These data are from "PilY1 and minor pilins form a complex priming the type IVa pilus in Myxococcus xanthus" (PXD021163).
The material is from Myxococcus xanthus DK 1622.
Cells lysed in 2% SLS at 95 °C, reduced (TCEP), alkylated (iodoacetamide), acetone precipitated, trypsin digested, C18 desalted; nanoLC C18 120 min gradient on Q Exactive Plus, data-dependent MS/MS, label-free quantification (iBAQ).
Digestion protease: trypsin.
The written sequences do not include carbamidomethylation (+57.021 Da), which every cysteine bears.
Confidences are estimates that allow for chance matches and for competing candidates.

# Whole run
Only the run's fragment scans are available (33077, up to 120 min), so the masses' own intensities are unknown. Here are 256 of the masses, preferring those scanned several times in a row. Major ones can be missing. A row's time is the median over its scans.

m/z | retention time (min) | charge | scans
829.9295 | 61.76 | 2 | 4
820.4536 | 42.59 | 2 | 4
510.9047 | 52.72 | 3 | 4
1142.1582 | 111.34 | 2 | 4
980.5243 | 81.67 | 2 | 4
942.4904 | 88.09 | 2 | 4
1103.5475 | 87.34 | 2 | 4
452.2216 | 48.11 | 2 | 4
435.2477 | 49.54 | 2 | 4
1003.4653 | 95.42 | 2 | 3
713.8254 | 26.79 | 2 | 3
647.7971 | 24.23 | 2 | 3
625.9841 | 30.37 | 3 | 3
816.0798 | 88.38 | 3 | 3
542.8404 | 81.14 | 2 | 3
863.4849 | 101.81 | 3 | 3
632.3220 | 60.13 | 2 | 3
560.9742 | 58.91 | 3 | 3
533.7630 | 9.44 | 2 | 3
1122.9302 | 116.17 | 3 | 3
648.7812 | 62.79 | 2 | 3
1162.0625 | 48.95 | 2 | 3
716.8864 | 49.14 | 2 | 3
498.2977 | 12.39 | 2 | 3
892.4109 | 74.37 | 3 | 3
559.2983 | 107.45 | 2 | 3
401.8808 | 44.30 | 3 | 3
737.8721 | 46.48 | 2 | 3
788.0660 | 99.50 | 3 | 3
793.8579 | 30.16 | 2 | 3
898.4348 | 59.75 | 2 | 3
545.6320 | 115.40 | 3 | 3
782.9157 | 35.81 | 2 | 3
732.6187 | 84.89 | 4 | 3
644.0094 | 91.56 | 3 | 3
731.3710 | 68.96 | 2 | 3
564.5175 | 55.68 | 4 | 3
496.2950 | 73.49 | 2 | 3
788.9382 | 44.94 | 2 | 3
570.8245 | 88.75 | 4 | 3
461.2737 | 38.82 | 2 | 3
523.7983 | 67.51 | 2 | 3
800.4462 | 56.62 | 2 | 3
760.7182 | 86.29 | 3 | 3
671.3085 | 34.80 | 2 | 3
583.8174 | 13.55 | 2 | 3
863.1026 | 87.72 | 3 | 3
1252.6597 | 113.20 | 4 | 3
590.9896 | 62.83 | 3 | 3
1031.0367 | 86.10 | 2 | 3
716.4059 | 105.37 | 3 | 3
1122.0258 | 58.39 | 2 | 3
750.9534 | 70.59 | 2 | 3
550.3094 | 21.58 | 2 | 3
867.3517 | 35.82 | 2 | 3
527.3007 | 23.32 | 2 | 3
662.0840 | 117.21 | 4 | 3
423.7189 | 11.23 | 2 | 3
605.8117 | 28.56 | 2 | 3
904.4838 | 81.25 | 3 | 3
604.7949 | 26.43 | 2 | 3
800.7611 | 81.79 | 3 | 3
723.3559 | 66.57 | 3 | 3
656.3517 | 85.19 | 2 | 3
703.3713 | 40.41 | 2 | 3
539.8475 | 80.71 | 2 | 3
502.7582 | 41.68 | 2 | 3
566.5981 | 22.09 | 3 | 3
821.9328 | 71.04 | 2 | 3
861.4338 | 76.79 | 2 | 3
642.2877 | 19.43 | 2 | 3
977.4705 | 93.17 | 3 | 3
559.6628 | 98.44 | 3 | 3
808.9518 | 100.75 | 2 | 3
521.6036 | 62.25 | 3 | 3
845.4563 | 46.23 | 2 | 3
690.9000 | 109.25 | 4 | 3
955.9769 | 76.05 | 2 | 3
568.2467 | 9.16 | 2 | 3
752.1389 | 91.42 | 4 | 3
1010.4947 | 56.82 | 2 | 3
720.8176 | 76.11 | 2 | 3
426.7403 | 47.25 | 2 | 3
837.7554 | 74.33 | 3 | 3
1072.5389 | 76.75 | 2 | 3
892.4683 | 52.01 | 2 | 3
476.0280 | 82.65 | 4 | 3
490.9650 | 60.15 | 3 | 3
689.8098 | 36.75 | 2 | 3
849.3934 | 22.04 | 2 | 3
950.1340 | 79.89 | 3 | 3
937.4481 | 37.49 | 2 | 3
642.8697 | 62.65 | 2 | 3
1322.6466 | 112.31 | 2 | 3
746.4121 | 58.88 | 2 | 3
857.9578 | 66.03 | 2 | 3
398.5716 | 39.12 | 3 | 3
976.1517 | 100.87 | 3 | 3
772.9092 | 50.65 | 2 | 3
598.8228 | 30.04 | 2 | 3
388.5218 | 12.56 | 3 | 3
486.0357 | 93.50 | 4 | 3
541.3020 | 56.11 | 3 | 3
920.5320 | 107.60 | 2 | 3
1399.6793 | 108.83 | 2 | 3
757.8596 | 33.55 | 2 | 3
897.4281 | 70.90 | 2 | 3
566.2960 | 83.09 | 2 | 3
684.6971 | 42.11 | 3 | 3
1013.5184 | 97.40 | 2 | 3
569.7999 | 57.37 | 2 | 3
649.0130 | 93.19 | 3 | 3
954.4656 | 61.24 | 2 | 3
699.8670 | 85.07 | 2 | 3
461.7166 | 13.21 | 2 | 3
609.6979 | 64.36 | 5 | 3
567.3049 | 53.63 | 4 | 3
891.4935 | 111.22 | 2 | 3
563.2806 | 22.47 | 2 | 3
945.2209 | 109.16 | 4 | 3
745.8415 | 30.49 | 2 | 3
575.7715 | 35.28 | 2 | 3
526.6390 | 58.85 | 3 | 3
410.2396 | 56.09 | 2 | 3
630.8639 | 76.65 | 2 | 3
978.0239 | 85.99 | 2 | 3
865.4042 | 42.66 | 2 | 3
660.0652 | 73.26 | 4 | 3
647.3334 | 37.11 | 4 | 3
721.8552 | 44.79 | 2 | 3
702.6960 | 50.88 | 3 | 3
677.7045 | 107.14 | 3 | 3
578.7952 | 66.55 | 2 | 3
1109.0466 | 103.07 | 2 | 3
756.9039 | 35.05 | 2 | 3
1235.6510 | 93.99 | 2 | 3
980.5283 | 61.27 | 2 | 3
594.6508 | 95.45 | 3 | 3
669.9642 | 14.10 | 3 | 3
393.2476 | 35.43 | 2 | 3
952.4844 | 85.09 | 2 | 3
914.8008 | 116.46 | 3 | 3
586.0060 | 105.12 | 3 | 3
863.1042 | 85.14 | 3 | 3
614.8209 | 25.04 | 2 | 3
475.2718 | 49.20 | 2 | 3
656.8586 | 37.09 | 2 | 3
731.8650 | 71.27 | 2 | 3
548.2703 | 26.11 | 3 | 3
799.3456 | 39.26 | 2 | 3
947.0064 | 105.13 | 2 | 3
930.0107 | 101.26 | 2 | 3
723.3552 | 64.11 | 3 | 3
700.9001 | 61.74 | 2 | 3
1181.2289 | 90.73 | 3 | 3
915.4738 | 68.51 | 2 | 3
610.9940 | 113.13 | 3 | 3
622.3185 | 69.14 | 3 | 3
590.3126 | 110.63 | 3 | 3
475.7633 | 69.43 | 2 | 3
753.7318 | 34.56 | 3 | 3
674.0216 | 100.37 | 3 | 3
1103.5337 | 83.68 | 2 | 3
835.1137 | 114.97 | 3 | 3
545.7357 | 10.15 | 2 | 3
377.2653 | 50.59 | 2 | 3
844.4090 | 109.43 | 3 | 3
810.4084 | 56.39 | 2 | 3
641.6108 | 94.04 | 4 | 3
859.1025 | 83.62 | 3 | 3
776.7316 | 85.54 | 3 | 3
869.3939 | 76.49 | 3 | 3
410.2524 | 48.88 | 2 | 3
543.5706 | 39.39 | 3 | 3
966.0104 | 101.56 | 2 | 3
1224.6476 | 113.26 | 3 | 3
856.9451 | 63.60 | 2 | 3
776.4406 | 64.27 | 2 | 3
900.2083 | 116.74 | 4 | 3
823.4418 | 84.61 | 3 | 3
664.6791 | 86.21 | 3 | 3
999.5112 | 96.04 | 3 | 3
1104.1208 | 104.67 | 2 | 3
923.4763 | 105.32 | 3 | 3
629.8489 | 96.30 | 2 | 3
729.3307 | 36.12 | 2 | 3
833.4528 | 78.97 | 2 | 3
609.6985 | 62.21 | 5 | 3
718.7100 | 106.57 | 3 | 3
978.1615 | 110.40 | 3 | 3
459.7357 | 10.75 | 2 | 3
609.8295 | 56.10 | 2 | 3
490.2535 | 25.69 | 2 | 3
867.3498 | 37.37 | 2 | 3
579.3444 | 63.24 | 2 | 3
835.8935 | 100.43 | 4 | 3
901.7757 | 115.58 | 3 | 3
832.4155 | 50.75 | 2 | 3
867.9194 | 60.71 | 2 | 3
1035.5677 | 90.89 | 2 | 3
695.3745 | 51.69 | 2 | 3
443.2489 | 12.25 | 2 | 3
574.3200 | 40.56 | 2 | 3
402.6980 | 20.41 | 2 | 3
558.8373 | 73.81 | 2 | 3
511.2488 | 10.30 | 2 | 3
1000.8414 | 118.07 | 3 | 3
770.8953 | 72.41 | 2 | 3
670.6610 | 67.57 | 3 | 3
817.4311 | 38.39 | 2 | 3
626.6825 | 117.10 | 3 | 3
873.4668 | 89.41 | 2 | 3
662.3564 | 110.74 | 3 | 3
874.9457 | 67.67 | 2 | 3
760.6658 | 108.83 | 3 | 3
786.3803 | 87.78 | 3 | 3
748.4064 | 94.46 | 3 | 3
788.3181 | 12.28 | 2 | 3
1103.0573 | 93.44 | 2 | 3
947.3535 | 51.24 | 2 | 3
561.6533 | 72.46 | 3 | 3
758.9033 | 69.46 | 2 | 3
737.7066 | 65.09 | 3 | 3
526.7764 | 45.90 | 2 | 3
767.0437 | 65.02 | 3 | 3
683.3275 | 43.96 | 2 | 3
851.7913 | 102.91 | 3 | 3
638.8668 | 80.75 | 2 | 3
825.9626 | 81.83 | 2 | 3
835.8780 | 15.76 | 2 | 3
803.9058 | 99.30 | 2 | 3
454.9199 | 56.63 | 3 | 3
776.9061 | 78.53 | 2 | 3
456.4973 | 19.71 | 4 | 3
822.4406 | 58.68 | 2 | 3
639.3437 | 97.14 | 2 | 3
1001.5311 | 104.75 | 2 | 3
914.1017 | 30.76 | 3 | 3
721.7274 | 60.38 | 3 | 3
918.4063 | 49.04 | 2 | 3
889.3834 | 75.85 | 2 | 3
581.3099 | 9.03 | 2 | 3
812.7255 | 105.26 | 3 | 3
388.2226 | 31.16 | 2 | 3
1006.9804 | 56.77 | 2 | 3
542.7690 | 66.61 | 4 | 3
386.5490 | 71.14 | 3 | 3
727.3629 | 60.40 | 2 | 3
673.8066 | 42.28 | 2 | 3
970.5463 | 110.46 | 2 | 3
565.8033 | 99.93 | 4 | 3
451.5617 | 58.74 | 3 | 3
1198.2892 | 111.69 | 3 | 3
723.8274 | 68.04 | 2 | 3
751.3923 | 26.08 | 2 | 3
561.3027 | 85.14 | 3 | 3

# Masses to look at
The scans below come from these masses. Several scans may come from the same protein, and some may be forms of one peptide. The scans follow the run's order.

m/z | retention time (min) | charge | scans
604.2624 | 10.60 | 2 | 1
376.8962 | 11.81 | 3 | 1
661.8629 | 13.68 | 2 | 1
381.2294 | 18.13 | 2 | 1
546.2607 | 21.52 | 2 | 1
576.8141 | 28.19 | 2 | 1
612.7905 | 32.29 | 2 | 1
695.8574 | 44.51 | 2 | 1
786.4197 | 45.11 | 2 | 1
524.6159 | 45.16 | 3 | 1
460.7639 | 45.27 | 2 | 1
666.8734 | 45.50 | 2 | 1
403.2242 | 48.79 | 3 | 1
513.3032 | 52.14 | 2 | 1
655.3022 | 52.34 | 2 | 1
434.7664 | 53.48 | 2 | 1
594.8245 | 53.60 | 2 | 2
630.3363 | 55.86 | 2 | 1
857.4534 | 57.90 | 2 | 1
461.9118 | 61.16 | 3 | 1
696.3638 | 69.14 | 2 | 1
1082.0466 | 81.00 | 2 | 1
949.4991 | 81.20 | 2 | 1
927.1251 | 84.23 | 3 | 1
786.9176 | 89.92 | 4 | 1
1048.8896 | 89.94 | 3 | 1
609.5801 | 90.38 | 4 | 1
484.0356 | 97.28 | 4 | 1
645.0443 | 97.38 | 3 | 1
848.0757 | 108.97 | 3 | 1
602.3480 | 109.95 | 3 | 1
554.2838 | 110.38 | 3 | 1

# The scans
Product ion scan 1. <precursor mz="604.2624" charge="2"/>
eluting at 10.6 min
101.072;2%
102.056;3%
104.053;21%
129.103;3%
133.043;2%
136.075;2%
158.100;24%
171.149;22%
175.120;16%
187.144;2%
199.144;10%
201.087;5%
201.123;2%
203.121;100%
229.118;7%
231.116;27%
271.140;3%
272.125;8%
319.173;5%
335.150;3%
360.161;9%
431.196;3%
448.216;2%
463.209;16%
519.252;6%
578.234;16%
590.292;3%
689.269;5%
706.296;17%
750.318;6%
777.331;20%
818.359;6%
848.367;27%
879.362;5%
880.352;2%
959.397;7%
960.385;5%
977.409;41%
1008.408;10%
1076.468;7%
Proposed peptides:
* MVEAAQDQCR, 0.99
Marked peaks: 101.072 imm. Q, 102.056 imm. E, 104.053 imm. M, 133.043 imm. C(cam), 175.120 y1, 201.087 int. EA, 201.123 int. VE-CO, 203.121 a2, 229.118 int. VE, 231.116 b2, 271.140 int. AAQ, 272.125 int. EAA, 335.150 y2, 360.161 b3, 431.196 b4, 463.209 y3, 578.234 y4, 689.269 y5-NH3, 706.296 y5, 777.331 y6, 848.367 y7, 959.397 y8-H2O, 960.385 y8-NH3, 977.409 y8, 1076.468 y9

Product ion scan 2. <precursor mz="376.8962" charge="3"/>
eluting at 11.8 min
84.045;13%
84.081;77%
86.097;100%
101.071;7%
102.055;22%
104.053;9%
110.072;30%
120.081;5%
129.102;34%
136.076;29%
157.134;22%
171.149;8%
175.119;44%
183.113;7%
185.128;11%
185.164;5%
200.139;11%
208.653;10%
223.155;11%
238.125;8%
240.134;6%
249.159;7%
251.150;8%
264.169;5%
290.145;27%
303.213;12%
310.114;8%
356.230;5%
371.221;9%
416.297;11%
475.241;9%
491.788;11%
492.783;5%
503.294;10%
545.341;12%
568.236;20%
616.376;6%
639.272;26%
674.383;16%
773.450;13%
Proposed peptides:
* KQVVEELKR, 0.99
Marked peaks: 84.045 imm. E-H2O, 84.081 imm. K-NH3, 86.097 imm. L/I, 101.071 imm. Q, 102.055 imm. E, 120.081 b2-H2O^2+, 175.119 y1, 200.139 y3-NH3^2+, 208.653 y3^2+, 240.134 b2-NH3, 264.169 y4-H2O^2+, 303.213 y2, 356.230 b3, 371.221 precursor-NH3^3+, 416.297 y3, 491.788 y8-H2O^2+, 545.341 y4, 674.383 y5, 773.450 y6

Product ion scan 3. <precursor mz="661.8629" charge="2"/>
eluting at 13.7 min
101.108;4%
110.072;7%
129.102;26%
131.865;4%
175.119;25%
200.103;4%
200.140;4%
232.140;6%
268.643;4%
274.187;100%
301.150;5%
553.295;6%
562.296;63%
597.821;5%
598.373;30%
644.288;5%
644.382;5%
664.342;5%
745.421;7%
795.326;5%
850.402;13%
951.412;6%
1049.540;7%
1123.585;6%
Proposed peptides:
* KAPSGHTALADVR, 0.99
Marked peaks: 101.108 a1, 110.072 imm. H, 175.119 y1, 200.140 b2, 274.187 y2, 553.295 y11-H2O^2+, 562.296 y11^2+, 597.821 y12^2+, 644.382 y6, 745.421 y7, 1049.540 b11, 1123.585 y11

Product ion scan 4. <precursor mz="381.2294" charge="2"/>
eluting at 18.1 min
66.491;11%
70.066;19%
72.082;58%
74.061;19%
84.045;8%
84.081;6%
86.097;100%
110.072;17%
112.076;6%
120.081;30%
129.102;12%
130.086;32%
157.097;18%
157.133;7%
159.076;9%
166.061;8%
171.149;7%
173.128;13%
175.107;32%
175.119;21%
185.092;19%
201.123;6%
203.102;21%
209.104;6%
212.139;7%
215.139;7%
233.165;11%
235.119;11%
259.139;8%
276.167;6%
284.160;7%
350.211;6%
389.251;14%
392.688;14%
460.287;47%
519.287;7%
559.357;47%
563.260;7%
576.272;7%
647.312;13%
Proposed peptides:
* TTVALTR, 0.99
Marked peaks: 72.082 imm. V, 74.061 a1, 86.097 imm. L/I, 173.128 int. TV-CO, 175.107 a2, 175.119 y1, 185.092 b2-H2O, 201.123 int. TV, 203.102 b2, 215.139 int. LT, 259.139 y2-NH3, 276.167 y2, 284.160 b3-H2O, 389.251 y3, 460.287 y4, 559.357 y5

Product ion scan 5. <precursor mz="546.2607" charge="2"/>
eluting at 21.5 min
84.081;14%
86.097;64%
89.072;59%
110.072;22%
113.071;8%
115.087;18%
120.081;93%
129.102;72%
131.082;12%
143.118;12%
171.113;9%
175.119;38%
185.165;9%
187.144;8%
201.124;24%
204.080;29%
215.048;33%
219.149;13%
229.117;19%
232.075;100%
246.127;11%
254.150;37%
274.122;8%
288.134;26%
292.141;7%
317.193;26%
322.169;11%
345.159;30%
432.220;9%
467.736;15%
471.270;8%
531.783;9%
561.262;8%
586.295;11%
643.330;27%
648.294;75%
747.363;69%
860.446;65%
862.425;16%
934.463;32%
Proposed peptides:
* ACLVSEDAAR, 0.99
Marked peaks: 86.097 imm. L/I, 175.119 y1, 204.080 a2, 232.075 b2, 246.127 int. CL-CO, 274.122 int. CL, 317.193 y3, 345.159 b3, 432.220 y4, 561.262 y5, 648.294 y6, 747.363 y7, 860.446 y8

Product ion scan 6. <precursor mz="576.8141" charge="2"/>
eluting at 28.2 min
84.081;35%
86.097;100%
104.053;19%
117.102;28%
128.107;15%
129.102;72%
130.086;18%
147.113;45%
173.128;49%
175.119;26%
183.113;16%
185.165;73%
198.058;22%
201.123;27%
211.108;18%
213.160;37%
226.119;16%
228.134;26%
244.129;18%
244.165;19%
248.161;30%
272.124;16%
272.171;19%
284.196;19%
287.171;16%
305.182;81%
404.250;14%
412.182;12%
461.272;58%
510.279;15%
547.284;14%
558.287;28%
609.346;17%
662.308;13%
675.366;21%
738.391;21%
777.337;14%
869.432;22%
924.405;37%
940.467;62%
Proposed peptides:
* VIAMEVTHPR, 0.99
Marked peaks: 86.097 imm. L/I, 104.053 imm. M, 173.128 int. VT-CO, 175.119 y1, 183.113 int. VT-H2O, 185.165 a2, 201.123 int. VT, 213.160 b2, 272.171 y2, 284.196 b3, 305.182 y5^2+, 510.279 y4, 609.346 y5, 738.391 y6, 869.432 y7, 940.467 y8
Likely interfering peptide: VQFDDGDTVR, charge 2, m/z 576.27; its peaks: 228.134 b2, 547.284 y5, 662.308 y6, 777.337 y7, 924.405 y8

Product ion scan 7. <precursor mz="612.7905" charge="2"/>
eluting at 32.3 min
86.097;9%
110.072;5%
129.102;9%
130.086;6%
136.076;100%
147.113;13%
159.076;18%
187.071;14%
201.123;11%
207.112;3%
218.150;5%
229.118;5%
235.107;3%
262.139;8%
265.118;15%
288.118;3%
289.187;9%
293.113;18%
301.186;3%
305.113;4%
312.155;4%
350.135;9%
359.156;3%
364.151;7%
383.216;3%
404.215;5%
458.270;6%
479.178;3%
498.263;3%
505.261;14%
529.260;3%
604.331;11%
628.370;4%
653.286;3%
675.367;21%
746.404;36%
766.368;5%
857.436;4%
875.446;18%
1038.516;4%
Proposed peptides:
* DAYEAAVTDAAK, 0.99
Marked peaks: 129.102 y1-H2O, 130.086 y1-NH3, 136.076 imm. Y, 147.113 y1, 159.076 a2, 187.071 b2, 201.123 y2-NH3, 207.112 int. AY-CO, 218.150 y2, 235.107 int. AY, 265.118 int. YE-CO, 288.118 int. TDA, 289.187 y3, 293.113 int. YE, 350.135 b3, 359.156 int. TDAA, 364.151 int. AYE, 404.215 y4, 479.178 b4, 505.261 y5, 604.331 y6, 675.367 y7, 746.404 y8, 857.436 y9-H2O, 875.446 y9, 1038.516 y10

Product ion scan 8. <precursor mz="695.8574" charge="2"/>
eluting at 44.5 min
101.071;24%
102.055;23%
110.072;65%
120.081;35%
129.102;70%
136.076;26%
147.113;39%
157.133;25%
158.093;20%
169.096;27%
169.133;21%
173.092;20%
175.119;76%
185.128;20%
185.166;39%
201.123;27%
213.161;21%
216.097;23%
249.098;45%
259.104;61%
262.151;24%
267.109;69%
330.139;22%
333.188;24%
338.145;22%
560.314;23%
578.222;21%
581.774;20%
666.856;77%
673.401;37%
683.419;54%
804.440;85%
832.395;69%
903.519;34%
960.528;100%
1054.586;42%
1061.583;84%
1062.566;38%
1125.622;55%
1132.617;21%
Proposed peptides:
* SGNATGVMLQVGTR, 0.99
Marked peaks: 101.071 imm. Q, 158.093 y1-NH3, 175.119 y1, 259.104 b3, 330.139 b4, 333.188 y3, 560.314 y5, 673.401 y6, 804.440 y7, 903.519 y8, 960.528 y9, 1061.583 y10, 1132.617 y11

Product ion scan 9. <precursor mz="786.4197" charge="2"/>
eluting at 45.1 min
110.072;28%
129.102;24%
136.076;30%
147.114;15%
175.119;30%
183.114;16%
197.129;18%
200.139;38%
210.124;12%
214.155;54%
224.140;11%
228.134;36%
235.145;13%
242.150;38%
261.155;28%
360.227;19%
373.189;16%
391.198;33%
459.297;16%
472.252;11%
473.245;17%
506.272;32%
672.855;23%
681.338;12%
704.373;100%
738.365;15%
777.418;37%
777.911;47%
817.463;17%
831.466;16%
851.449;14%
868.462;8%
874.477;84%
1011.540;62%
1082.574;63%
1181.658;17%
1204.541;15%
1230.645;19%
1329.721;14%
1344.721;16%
Proposed peptides:
* QVYVAHGIPTPAYR, 0.99
Marked peaks: 110.072 imm. H, 136.076 imm. Y, 175.119 y1, 200.139 a2, 210.124 b2-H2O, 228.134 b2, 373.189 b3-H2O, 391.198 b3, 472.252 b4-H2O, 473.245 b4-NH3, 506.272 y4, 672.855 y12^2+, 681.338 b6-NH3, 704.373 y6, 738.365 b7-NH3, 777.418 precursor-H2O^2+, 777.911 precursor-NH3^2+, 817.463 y7, 851.449 b8-NH3, 868.462 b8, 874.477 y8, 1011.540 y9, 1082.574 y10

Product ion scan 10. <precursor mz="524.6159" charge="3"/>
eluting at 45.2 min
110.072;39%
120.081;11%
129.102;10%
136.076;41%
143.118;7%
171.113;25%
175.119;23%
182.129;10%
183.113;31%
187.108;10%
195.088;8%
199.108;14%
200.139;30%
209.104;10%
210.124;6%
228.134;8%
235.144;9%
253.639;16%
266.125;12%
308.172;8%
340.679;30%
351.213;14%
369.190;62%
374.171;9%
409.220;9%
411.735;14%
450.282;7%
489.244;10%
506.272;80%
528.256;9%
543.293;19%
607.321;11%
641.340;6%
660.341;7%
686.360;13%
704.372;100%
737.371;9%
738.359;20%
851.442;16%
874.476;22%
The same neutral mass as scan 9, in a different charge state and at about the same time. Shared peaks include that scan's b2, y1, y4, y6 and y8.
Proposed peptides:
* QVYVAHGIPTPAYR, 0.99
Marked peaks: 110.072 imm. H, 136.076 imm. Y, 143.118 int. VA-CO, 171.113 int. VA, 175.119 y1, 195.088 int. HG, 199.108 int. PT, 200.139 a2, 209.104 int. AH, 210.124 b2-H2O, 228.134 b2, 253.639 y4^2+, 266.125 int. AHG, 308.172 int. VAH, 340.679 b6-H2O^2+, 369.190 b7-H2O^2+, 374.171 b3-NH3, 409.220 y3, 489.244 y4-NH3, 506.272 y4, 543.293 b5-H2O, 607.321 y5, 686.360 y6-H2O, 704.372 y6, 737.371 b7-H2O, 738.359 b7-NH3, 851.442 b8-NH3, 874.476 y8

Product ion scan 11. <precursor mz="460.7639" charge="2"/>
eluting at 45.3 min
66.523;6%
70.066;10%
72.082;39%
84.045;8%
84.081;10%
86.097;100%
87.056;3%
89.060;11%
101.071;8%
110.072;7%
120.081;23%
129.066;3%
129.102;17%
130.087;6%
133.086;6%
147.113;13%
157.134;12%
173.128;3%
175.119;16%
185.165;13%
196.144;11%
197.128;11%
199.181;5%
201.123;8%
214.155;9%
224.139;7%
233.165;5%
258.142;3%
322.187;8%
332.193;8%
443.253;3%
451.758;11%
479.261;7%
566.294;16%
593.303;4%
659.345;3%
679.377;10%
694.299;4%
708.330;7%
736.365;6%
Proposed peptides:
* QLLSFGQK, 0.99
Marked peaks: 84.045 imm. Q-NH3, 84.081 imm. K-NH3, 86.097 imm. L/I, 101.071 a1, 120.081 imm. F, 129.102 y1-H2O, 130.087 y1-NH3, 147.113 y1, 173.128 int. LS-CO, 201.123 int. LS, 214.155 a2, 224.139 b2-H2O, 258.142 y2-NH3, 332.193 y3, 451.758 precursor-H2O^2+, 479.261 y4, 566.294 y5, 679.377 y6

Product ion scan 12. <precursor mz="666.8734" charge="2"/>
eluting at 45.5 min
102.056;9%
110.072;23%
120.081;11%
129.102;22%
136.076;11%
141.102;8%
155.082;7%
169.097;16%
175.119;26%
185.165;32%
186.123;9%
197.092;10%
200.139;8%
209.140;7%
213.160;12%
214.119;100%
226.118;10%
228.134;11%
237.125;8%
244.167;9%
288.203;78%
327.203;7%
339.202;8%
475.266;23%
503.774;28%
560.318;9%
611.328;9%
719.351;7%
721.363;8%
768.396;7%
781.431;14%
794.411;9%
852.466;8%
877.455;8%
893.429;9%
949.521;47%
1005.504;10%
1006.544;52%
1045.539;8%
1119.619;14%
Proposed peptides:
* VNIGPALGHADLR, 0.99
Marked peaks: 110.072 imm. H, 141.102 int. PA-CO, 155.082 int. GP, 169.097 int. PA, 175.119 y1, 186.123 a2, 197.092 b2-NH3, 200.139 int. NI-CO, 214.119 b2, 226.118 int. GPA, 228.134 int. NI, 288.203 y2, 327.203 b3, 339.202 int. IGPA, 475.266 y9^2+, 503.774 y10^2+, 560.318 y11^2+, 611.328 y5, 781.431 y7, 852.466 y8, 949.521 y9, 1006.544 y10, 1045.539 b11, 1119.619 y11

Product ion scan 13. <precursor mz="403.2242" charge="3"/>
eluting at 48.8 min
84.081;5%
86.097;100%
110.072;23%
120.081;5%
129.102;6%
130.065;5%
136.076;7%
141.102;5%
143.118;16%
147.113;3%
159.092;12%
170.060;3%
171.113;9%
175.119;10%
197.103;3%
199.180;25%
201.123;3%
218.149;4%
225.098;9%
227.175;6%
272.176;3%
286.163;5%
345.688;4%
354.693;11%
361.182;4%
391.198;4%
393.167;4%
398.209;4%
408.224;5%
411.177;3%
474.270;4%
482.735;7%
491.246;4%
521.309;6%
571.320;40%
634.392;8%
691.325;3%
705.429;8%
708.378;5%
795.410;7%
Proposed peptides:
* LLWSHPLGER, 0.99
Marked peaks: 86.097 imm. L/I, 110.072 imm. H, 143.118 int. LG-CO, 159.092 imm. W, 171.113 int. LG, 175.119 y1, 197.103 int. SH-CO, 199.180 a2, 225.098 int. SH, 227.175 b2, 286.163 y5^2+, 345.688 y6-H2O^2+, 354.693 y6^2+, 361.182 y3, 393.167 int. WSH-H2O, 398.209 y7^2+, 411.177 int. WSH, 474.270 y4, 482.735 y8-NH3^2+, 491.246 y8^2+, 571.320 y5, 708.378 y6, 795.410 y7

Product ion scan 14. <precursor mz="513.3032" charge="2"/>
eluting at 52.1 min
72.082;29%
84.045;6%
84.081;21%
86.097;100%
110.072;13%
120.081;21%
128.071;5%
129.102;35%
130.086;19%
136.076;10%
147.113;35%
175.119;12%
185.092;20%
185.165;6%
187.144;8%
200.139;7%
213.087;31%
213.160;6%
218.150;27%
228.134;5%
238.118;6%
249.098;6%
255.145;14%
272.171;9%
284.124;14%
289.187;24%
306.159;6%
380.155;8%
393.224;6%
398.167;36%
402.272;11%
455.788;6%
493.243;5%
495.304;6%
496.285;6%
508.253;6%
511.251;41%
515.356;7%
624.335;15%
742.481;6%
Proposed peptides:
* NPDALLALAK, 0.98
Marked peaks: 84.081 imm. K-NH3, 86.097 imm. L/I, 129.102 y1-H2O, 130.086 y1-NH3, 147.113 y1, 185.092 int. PD-CO, 200.139 y2-H2O, 213.087 int. PD, 218.150 y2, 284.124 int. PDA, 380.155 b4-H2O, 398.167 b4, 402.272 y4, 493.243 b5-H2O, 511.251 b5, 515.356 y5, 624.335 b6

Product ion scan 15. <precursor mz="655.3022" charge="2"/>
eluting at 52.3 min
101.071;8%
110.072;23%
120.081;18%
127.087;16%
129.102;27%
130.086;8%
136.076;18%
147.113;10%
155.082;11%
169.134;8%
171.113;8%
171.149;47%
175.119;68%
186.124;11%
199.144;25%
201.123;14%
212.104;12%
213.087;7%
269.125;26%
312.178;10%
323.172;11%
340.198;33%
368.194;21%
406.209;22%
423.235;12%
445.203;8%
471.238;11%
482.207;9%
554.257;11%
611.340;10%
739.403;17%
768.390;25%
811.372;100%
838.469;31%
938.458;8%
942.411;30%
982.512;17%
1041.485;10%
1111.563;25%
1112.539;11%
Proposed peptides:
* GPNVMPGYFGDR, 0.90
Marked peaks: 120.081 imm. F, 127.087 a2, 136.076 imm. Y, 155.082 b2, 175.119 y1, 212.104 int. PN, 269.125 b3, 340.198 a4, 368.194 b4, 482.207 b5-NH3, 811.372 y7, 942.411 y8, 1041.485 y9

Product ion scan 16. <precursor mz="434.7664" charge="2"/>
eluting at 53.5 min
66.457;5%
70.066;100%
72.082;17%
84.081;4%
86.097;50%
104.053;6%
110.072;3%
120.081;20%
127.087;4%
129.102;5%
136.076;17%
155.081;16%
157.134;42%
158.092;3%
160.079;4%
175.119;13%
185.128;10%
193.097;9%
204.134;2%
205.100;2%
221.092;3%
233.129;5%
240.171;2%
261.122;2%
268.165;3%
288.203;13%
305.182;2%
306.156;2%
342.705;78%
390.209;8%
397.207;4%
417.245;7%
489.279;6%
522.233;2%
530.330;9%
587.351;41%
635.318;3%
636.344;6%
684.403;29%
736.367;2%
Proposed peptides:
* ALPGIELR, 0.98
Marked peaks: 70.066 imm. P, 86.097 imm. L/I, 127.087 int. PG-CO, 155.081 int. PG, 157.134 a2, 158.092 y1-NH3, 175.119 y1, 185.128 b2, 268.165 int. LPG, 288.203 y2, 342.705 y6^2+, 397.207 int. PGIE, 417.245 y3, 530.330 y4, 587.351 y5, 684.403 y6

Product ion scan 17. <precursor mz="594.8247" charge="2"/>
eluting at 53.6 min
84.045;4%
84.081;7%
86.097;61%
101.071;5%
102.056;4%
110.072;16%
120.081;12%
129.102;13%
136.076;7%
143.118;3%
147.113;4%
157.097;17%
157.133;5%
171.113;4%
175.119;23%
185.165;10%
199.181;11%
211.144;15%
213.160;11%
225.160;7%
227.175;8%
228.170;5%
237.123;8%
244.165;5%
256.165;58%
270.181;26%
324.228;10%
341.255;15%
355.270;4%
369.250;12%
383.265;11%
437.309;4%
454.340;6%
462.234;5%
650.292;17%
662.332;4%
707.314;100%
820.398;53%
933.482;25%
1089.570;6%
Proposed peptides:
* VGVLLGGMSAER, 0.99
Marked peaks: 84.045 imm. E-H2O, 86.097 imm. L/I, 102.056 imm. E, 129.102 a2, 143.118 int. LG-CO, 157.097 b2, 171.113 int. LG, 175.119 y1, 185.165 int. VL-CO, 199.181 int. LL-CO, 213.160 int. VL, 227.175 int. LL, 228.170 a3, 256.165 b3, 270.181 int. GVL, 341.255 a4, 369.250 b4, 383.265 int. GVLL, 462.234 y4, 650.292 y6, 707.314 y7, 820.398 y8, 933.482 y9, 1089.570 y11

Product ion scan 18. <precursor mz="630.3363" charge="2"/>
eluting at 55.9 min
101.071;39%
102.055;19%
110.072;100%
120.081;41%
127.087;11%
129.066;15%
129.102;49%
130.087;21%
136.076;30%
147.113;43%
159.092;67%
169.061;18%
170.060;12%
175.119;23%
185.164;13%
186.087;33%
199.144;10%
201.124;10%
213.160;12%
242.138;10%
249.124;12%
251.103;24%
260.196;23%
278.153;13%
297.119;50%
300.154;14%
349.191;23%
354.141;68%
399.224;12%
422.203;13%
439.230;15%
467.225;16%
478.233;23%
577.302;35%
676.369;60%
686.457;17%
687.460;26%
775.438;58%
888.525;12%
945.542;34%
Proposed peptides:
* EGQGLVVVEAMK, 0.99
Marked peaks: 101.071 imm. Q, 102.055 a1, 129.102 y1-H2O, 130.087 y1-NH3, 147.113 y1, 169.061 b2-H2O, 185.164 int. LV-CO, 186.087 int. GQ, 199.144 int. VV, 213.160 int. LV, 278.153 y2, 297.119 b3-H2O, 300.154 int. VEA, 349.191 y3, 354.141 b4-H2O, 399.224 int. VVEA, 467.225 b5-H2O, 478.233 y4, 577.302 y5, 676.369 y6, 775.438 y7, 888.525 y8, 945.542 y9

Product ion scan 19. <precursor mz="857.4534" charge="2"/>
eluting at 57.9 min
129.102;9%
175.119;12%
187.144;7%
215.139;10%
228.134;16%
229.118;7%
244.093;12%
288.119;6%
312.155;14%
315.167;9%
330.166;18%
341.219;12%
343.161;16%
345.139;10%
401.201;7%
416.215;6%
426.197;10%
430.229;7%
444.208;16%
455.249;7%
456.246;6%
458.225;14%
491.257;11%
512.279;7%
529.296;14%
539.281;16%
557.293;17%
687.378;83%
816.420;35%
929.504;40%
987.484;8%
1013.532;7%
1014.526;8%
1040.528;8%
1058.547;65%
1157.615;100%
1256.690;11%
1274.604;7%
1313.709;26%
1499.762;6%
Proposed peptides:
* LTDAGVVELEPVGGTTR, 0.99
Marked peaks: 175.119 y1, 187.144 a2, 215.139 b2, 228.134 int. AGV, 229.118 int. VE, 244.093 int. DAG, 288.119 int. TDA, 312.155 b3-H2O, 315.167 int. VGGT, 330.166 b3, 343.161 int. DAGV, 345.139 int. TDAG, 401.201 b4, 430.229 a5, 456.246 y9-H2O^2+, 458.225 b5, 491.257 y5, 529.296 a6, 539.281 b6-H2O, 557.293 b6, 687.378 y7, 816.420 y8, 929.504 y9, 1040.528 y10-H2O, 1058.547 y10, 1157.615 y11, 1256.690 y12, 1313.709 y13, 1499.762 y15

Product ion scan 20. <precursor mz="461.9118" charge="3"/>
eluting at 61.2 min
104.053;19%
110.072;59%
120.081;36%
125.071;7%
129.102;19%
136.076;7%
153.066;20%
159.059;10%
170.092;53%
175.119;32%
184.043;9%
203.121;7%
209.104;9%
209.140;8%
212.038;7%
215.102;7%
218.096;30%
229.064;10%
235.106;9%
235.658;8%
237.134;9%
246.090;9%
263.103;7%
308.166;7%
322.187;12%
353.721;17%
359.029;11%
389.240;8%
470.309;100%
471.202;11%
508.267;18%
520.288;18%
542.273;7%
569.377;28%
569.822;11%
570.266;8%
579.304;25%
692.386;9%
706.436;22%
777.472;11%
Proposed peptides:
* NMVDFAHVPVVR, 0.99
Marked peaks: 104.053 imm. M, 110.072 imm. H, 120.081 imm. F, 175.119 y1, 209.104 int. AH, 209.140 int. HV-CO, 215.102 int. VD, 218.096 a2, 229.064 b2-NH3, 235.106 int. DF-CO, 235.658 y4^2+, 237.134 int. HV, 246.090 b2, 263.103 int. DF, 353.721 y6^2+, 389.240 y7^2+, 470.309 y4, 471.202 int. DFAH, 520.288 y9^2+, 569.377 y5, 569.822 y10^2+, 706.436 y6, 777.472 y7

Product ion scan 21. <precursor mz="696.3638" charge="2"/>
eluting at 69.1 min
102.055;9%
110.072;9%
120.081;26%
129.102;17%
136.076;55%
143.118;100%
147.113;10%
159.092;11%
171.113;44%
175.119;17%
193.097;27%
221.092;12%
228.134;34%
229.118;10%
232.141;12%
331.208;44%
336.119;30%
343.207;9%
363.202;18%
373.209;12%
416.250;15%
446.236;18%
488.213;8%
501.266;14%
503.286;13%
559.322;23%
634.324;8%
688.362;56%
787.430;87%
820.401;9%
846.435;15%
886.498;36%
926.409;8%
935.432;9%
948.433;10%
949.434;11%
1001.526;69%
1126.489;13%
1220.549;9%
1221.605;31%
Proposed peptides:
* GLGYDVVEIDVGR, 0.99
Marked peaks: 102.055 imm. E, 136.076 imm. Y, 143.118 a2, 171.113 b2, 175.119 y1, 193.097 int. GY-CO, 221.092 int. GY, 228.134 b3, 229.118 int. VE, 232.141 y2, 331.208 y3, 336.119 int. GYD, 446.236 y4, 488.213 b5-H2O, 501.266 y9^2+, 559.322 y5, 688.362 y6, 787.430 y7, 886.498 y8, 1001.526 y9, 1221.605 y11

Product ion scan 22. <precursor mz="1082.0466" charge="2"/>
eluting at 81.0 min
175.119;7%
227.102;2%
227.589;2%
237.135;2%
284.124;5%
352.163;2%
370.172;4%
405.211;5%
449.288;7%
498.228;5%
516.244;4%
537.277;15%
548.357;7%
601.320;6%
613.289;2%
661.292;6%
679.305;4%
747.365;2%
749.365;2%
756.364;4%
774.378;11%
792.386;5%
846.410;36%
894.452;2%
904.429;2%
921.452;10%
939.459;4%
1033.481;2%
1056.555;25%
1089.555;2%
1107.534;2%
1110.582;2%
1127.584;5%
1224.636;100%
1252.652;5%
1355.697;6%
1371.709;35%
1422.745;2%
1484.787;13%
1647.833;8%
Proposed peptides:
* AGTGTQYLFPAPLPPDQYAR, 0.99
Marked peaks: 175.119 y1, 370.172 b5-H2O, 405.211 int. QYL, 498.228 b6-H2O, 516.244 b6, 537.277 y4, 661.292 b7-H2O, 679.305 b7, 749.365 y6, 774.378 b8-H2O, 792.386 b8, 846.410 y7, 921.452 b9-H2O, 939.459 b9, 1056.555 y9, 1107.534 b11, 1127.584 y10, 1224.636 y11, 1371.709 y12, 1484.787 y13, 1647.833 y14

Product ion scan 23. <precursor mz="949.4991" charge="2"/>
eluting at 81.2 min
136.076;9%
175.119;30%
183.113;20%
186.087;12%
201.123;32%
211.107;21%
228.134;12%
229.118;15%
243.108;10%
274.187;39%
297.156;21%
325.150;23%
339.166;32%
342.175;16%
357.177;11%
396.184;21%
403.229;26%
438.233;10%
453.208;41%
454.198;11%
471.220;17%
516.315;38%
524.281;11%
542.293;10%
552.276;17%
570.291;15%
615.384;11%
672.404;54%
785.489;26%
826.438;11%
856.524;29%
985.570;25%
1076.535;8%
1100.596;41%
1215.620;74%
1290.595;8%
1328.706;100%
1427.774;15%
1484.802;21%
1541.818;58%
Proposed peptides:
* EVQGGVLDDEALGVIEVR, 0.99
Marked peaks: 175.119 y1, 186.087 int. QG, 201.123 a2, 211.107 b2-H2O, 228.134 int. VQ, 229.118 b2, 243.108 int. QGG, 274.187 y2, 339.166 b3-H2O, 342.175 int. VQGG, 357.177 b3, 396.184 b4-H2O, 403.229 y3, 453.208 b5-H2O, 454.198 b5-NH3, 471.220 b5, 516.315 y4, 542.293 y10-NH3^2+, 552.276 b6-H2O, 570.291 b6, 615.384 y5, 672.404 y6, 785.489 y7, 826.438 y16-H2O^2+, 856.524 y8, 985.570 y9, 1100.596 y10, 1215.620 y11, 1328.706 y12, 1427.774 y13, 1484.802 y14, 1541.818 y15

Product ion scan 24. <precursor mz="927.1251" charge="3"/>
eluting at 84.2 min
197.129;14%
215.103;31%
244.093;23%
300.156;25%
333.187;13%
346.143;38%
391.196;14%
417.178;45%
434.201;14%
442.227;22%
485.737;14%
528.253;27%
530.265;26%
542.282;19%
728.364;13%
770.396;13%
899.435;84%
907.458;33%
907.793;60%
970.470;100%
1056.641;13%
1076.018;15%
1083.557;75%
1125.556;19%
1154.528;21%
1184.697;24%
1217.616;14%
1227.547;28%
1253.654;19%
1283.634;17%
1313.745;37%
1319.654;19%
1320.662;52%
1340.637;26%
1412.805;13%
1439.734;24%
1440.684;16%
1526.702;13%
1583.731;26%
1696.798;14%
Proposed peptides:
* DVMALVTEHCALGEGILAGNSIHTDR, 0.99
Marked peaks: 215.103 b2, 244.093 int. GEG, 346.143 b3, 391.196 y3, 417.178 b4, 485.737 y9^2+, 528.253 y4, 530.265 b5, 542.282 y10^2+, 728.364 y6, 899.435 y8, 970.470 y9, 1076.018 y20^2+, 1083.557 y10, 1125.556 y21^2+, 1217.616 y23^2+, 1227.547 b11, 1253.654 y12, 1340.637 b12, 1439.734 y14, 1526.702 b14, 1583.731 b15, 1696.798 b16
Likely interfering peptide: VEAAAVEGATLVLQQAGVK, charge 2, m/z 927.52; its peaks: 300.156 b3, 442.227 b5, 1056.641 y10, 1184.697 y12, 1313.745 y13, 1412.805 y14

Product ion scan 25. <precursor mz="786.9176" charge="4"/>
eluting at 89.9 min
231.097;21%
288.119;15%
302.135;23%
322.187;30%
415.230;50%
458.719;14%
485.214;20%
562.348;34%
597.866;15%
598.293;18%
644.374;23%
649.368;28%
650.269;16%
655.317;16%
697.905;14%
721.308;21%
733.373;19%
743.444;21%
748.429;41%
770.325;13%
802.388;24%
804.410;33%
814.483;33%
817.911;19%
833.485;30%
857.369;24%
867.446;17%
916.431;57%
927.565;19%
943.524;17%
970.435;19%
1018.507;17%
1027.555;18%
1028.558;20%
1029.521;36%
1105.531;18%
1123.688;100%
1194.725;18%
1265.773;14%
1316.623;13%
Proposed peptides:
* AFHELGFNITEGYGLTEAAPVLAVTKPGNK, 0.99
Marked peaks: 231.097 int. TE, 288.119 int. TEG, 302.135 int. TEA, 415.230 y4, 458.719 b8^2+, 485.214 b4, 562.348 y11^2+, 597.866 y12^2+, 598.293 b5, 644.374 y6, 655.317 b6, 697.905 y14^2+, 743.444 y7, 748.429 y15^2+, 802.388 b7, 814.483 y8, 833.485 y17^2+, 916.431 b8, 927.565 y9, 943.524 y19^2+, 1029.521 b9, 1123.688 y11, 1194.725 y12, 1265.773 y13, 1316.623 b12

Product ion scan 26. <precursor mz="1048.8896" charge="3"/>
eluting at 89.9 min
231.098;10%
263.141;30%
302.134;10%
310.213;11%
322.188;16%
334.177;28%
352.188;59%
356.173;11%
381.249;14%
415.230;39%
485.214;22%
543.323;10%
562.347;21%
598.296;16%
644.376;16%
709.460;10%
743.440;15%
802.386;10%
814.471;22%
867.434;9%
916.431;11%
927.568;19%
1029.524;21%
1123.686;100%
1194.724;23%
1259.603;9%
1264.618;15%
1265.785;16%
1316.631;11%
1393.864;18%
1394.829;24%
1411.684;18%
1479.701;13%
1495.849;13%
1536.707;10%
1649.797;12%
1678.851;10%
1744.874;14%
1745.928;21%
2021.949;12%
Same neutral mass as scan 25, at another charge and at about the same time. Recurring here: that scan's y4, y6, y7, y8, y9, y11, y11^2+ and y12.
Proposed peptides:
* AFHELGFNITEGYGLTEAAPVLAVTKPGNK, 0.90
Marked peaks: 231.098 int. TE, 302.134 int. TEA, 310.213 int. PVL, 334.177 int. YGL, 356.173 b3, 381.249 int. APVL, 415.230 y4, 485.214 b4, 543.323 y5, 562.347 y11^2+, 598.296 b5, 644.376 y6, 743.440 y7, 802.386 b7, 814.471 y8, 916.431 b8, 927.568 y9, 1029.524 b9, 1123.686 y11, 1194.724 y12, 1259.603 b11, 1316.631 b12, 1479.701 b13, 1495.849 y15, 1536.707 b14, 1649.797 b15, 2021.949 b19

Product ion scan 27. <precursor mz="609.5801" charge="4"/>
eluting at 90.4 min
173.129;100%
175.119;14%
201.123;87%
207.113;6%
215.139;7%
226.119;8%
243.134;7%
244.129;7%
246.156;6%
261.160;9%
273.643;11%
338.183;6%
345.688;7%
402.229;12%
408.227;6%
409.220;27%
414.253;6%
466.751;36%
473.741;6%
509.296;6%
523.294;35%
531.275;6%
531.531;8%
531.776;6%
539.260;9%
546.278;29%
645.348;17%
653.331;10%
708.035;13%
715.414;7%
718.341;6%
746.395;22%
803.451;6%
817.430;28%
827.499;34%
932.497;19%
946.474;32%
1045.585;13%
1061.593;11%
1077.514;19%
Proposed peptides:
* TVIPAHRDLLELMEATVHAYR, 0.99
Marked peaks: 173.129 a2, 175.119 y1, 201.123 b2, 215.139 int. LE-CO, 243.134 int. LE, 273.643 y4^2+, 338.183 y2, 409.220 y3, 473.741 y8^2+, 531.275 y18^4+, 539.260 y9^2+, 546.278 y4, 645.348 y5, 708.035 y18^3+, 746.395 y6, 817.430 y7, 946.474 y8, 1077.514 y9

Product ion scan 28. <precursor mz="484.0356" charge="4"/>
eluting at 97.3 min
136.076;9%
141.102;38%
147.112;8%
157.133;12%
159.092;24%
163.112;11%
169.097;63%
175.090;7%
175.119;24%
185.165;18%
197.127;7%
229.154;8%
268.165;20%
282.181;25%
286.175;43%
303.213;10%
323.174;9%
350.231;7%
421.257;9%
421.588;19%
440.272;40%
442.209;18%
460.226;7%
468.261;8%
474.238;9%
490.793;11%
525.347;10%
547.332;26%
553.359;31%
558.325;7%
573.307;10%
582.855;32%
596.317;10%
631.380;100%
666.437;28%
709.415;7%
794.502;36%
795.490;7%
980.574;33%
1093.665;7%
Proposed peptides:
* ITAMVGVPALWQLLHRK, 0.99
Marked peaks: 141.102 int. PA-CO, 147.112 y1, 159.092 imm. W, 169.097 int. PA, 197.127 b2-H2O, 268.165 b3-H2O, 282.181 int. PAL, 286.175 b3, 303.213 y2, 421.257 y10^3+, 440.272 y3, 468.261 int. PALW, 490.793 y7^2+, 547.332 y8^2+, 553.359 y4, 573.307 b6, 582.855 y9^2+, 596.317 int. PALWQ, 631.380 y10^2+, 666.437 y5, 709.415 y12^2+, 794.502 y6, 980.574 y7, 1093.665 y8

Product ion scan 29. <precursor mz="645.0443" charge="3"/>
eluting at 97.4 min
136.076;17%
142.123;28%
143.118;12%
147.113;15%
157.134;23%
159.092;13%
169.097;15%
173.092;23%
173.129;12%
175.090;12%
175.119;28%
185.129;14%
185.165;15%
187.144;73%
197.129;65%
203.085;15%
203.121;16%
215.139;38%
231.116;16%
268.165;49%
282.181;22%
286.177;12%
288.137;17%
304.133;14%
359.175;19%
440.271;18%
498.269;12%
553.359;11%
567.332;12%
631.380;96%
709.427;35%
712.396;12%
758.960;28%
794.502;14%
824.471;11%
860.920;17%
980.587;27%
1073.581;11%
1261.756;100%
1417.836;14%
The same neutral mass as scan 28, at another charge and at about the same time. Shared peaks include scan 28's b3, y1, y3, y4, y6, y7, y10^2+ and y12^2+.
Proposed peptides:
* ITAMVGVPALWQLLHRK, 0.99
Marked peaks: 147.113 y1, 157.134 int. AL-CO, 159.092 imm. W, 169.097 int. PA, 173.092 int. TA, 175.090 int. AM-CO, 185.129 int. AL, 187.144 a2, 197.129 b2-H2O, 203.085 int. AM, 203.121 int. MV-CO, 215.139 b2, 231.116 int. MV, 268.165 b3-H2O, 282.181 int. PAL, 286.177 b3, 288.137 int. MVG, 304.133 int. TAM, 359.175 int. AMVG, 440.271 y3, 498.269 b5-H2O, 553.359 y4, 631.380 y10^2+, 709.427 y12^2+, 758.960 y13^2+, 794.502 y6, 824.471 y14^2+, 980.587 y7, 1261.756 y10, 1417.836 y12

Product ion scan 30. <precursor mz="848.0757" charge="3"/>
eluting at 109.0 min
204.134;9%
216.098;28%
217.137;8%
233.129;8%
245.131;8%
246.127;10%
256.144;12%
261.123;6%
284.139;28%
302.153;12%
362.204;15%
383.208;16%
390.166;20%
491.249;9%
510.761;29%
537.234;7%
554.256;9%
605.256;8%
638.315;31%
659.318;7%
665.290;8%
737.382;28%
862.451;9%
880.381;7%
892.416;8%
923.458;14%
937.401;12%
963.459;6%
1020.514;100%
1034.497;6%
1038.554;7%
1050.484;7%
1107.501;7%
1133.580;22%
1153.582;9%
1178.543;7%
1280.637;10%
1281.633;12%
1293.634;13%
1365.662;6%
Proposed peptides:
* TNPYEFQGLGAACLPWVFESAGK, 0.99
Marked peaks: 204.134 y2, 216.098 b2, 233.129 int. PY-CO, 246.127 y5^2+, 256.144 int. PW-CO, 261.123 int. PY, 284.139 int. PW, 362.204 y4, 383.208 int. PWV, 390.166 int. PYE, 491.249 y5, 510.761 y9^2+, 537.234 int. PYEF, 605.256 b5, 638.315 y6, 659.318 int. PWVFE, 665.290 int. PYEFQ, 737.382 y7, 880.381 b7, 923.458 y8, 937.401 b8, 1020.514 y9, 1050.484 b9, 1107.501 b10, 1133.580 y10, 1178.543 b11, 1293.634 y11

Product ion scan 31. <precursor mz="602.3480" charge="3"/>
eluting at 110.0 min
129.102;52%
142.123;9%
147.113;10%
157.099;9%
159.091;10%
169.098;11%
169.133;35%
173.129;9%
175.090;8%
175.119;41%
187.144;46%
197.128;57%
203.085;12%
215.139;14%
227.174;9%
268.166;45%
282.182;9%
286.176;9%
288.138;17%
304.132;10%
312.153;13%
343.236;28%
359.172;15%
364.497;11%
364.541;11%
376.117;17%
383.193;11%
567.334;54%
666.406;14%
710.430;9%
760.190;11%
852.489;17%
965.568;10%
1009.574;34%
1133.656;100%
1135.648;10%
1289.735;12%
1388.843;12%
Relative to scan 29, the neutral mass is about 128.09 Da lighter. Recurring here: that scan's b2 and b3. Shifted by that mass, divided by the ion's charge: scan 29's y6 to 666.406 (y5 here), y7 to 852.489 (y6 here), y10 to 1133.656 (y9 here), y10^2+ to 567.334 (y9^2+ here), y12 to 1289.735 (y11 here).
Proposed peptides:
* ITAMVGVPALWQLLHR, 0.99
Marked peaks: 129.102 int. VG-CO, 157.099 int. VG, 159.091 imm. W, 169.098 int. PA, 175.090 int. AM-CO, 175.119 y1, 187.144 a2, 197.128 b2-H2O, 203.085 int. AM, 215.139 b2, 227.174 int. LL, 268.166 b3-H2O, 282.182 int. PAL, 286.176 b3, 288.138 int. MVG, 304.132 int. TAM, 567.334 y9^2+, 666.406 y5, 852.489 y6, 965.568 y7, 1133.656 y9, 1289.735 y11

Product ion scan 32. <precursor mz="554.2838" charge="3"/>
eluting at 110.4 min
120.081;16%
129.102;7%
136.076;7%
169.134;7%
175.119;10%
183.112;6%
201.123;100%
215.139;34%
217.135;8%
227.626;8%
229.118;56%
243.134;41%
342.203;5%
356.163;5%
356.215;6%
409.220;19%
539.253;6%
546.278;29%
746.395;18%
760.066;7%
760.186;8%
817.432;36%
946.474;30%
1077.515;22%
Compared with scan 27, this peptide measures about 774.46 Da lighter. The peaks in common include that scan's y1, y3, y4, y6, y7, y8 and y9.
Proposed peptides:
* DLLELMEATVHAYR, 0.99
Marked peaks: 136.076 imm. Y, 175.119 y1, 201.123 a2, 215.139 int. LE-CO, 229.118 b2, 243.134 int. LE, 342.203 b3, 356.215 int. LLE, 409.220 y3, 546.278 y4, 746.395 y6, 817.432 y7, 946.474 y8, 1077.515 y9

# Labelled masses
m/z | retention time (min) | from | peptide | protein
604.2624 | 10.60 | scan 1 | MVEAAQDQCR | Lipoprotein (Q1CX37)
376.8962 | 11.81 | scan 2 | KQVVEELKR | Long-chain-fatty-acid CoA ligase (Q1DC43)
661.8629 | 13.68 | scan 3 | KAPSGHTALADVR | orn
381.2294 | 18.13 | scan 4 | TTVALTR | PQQ enzyme repeat domain protein (Q1D5X3)
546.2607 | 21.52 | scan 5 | ACLVSEDAAR | Long-chain-fatty-acid CoA ligase (Q1DC43)
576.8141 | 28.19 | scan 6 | VIAMEVTHPR | Phospho-2-dehydro-3-deoxyheptonate aldolase (Q1D7F5)
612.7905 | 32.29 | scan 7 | DAYEAAVTDAAK | ddl
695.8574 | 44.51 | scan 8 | SGNATGVMLQVGTR | Phospho-2-dehydro-3-deoxyheptonate aldolase (Q1D7F5)
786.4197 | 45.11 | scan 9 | QVYVAHGIPTPAYR | ddl
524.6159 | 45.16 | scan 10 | QVYVAHGIPTPAYR | ddl
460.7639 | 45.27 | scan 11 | QLLSFGQK | Long-chain-fatty-acid CoA ligase (Q1DC43)
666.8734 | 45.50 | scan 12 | VNIGPALGHADLR | Long-chain-fatty-acid CoA ligase (Q1DC43)
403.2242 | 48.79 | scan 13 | LLWSHPLGER | PQQ enzyme repeat domain protein (Q1D5X3)
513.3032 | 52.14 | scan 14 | NPDALLALAK | Cell division protein FtsX (Q1D0D9)
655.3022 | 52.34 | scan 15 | GPNVMPGYFGDR | Long-chain-fatty-acid CoA ligase (Q1DC43)
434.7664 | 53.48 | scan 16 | ALPGIELR | Long-chain-fatty-acid CoA ligase (Q1DC43)
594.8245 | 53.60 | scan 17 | VGVLLGGMSAER | ddl
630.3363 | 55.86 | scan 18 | EGQGLVVVEAMK | Biotin/lipoic acid binding domain protein (Q1DDA3)
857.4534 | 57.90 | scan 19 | LTDAGVVELEPVGGTTR | Lipoprotein (Q1CX37)
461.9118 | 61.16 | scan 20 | NMVDFAHVPVVR | Phospho-2-dehydro-3-deoxyheptonate aldolase (Q1D7F5)
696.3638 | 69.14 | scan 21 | GLGYDVVEIDVGR | ddl
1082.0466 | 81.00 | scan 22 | AGTGTQYLFPAPLPPDQYAR | ddl
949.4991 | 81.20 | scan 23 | EVQGGVLDDEALGVIEVR | ddl
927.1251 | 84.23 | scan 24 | DVMALVTEHCALGEGILAGNSIHTDR | orn
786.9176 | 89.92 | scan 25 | AFHELGFNITEGYGLTEAAPVLAVTKPGNK | Long-chain-fatty-acid CoA ligase (Q1DC43)
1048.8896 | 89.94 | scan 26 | AFHELGFNITEGYGLTEAAPVLAVTKPGNK | Long-chain-fatty-acid CoA ligase (Q1DC43)
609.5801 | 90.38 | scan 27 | TVIPAHRDLLELMEATVHAYR | Long-chain-fatty-acid CoA ligase (Q1DC43)
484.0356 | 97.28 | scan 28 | ITAMVGVPALWQLLHRK | Long-chain-fatty-acid CoA ligase (Q1DC43)
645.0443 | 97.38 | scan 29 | ITAMVGVPALWQLLHRK | Long-chain-fatty-acid CoA ligase (Q1DC43)
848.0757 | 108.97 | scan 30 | TNPYEFQGLGAACLPWVFESAGK | Phospho-2-dehydro-3-deoxyheptonate aldolase (Q1D7F5)
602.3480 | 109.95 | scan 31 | ITAMVGVPALWQLLHR | Long-chain-fatty-acid CoA ligase (Q1DC43)
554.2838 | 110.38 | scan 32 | DLLELMEATVHAYR | Long-chain-fatty-acid CoA ligase (Q1DC43)

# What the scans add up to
- Scans 1 and 19: 2 peptides of Lipoprotein (MXAN_6922, Q1CX37). These scans cover residues 39-48 and 169-185 of its 189 residues.
- Scans 2, 5, 11, 12, 15, 16, 25, 26, 27, 28, 29, 31 and 32: 11 peptides of Long-chain-fatty-acid CoA ligase (MXAN_1528, Q1DC43). These scans cover residues 555-575, 665-674, 806-822, 889-918, 927-934, 950-961, 1095-1103, 1235-1242 and 1401-1413 of its 1470 residues.
- Scans 3 and 24: 2 peptides of Oligoribonuclease (orn, Q1CWF9). These scans cover residues 87-112 and 152-164 of its 183 residues.
- Scans 4 and 13: 2 peptides of PQQ enzyme repeat domain protein (MXAN_3768, Q1D5X3). These scans cover residues 79-85 and 308-317 of its 387 residues.
- Scans 6, 8, 20 and 30: 4 peptides of Phospho-2-dehydro-3-deoxyheptonate aldolase (MXAN_3219, Q1D7F5). These scans cover residues 140-162, 167-176, 188-201 and 265-276 of its 372 residues.
- Scans 7, 9, 10, 17, 21, 22 and 23: 6 peptides of D-alanine--D-alanine ligase (ddl, Q1D0T3). These scans cover residues 18-29, 45-57, 115-128, 169-180, 195-212 and 226-245 of its 318 residues.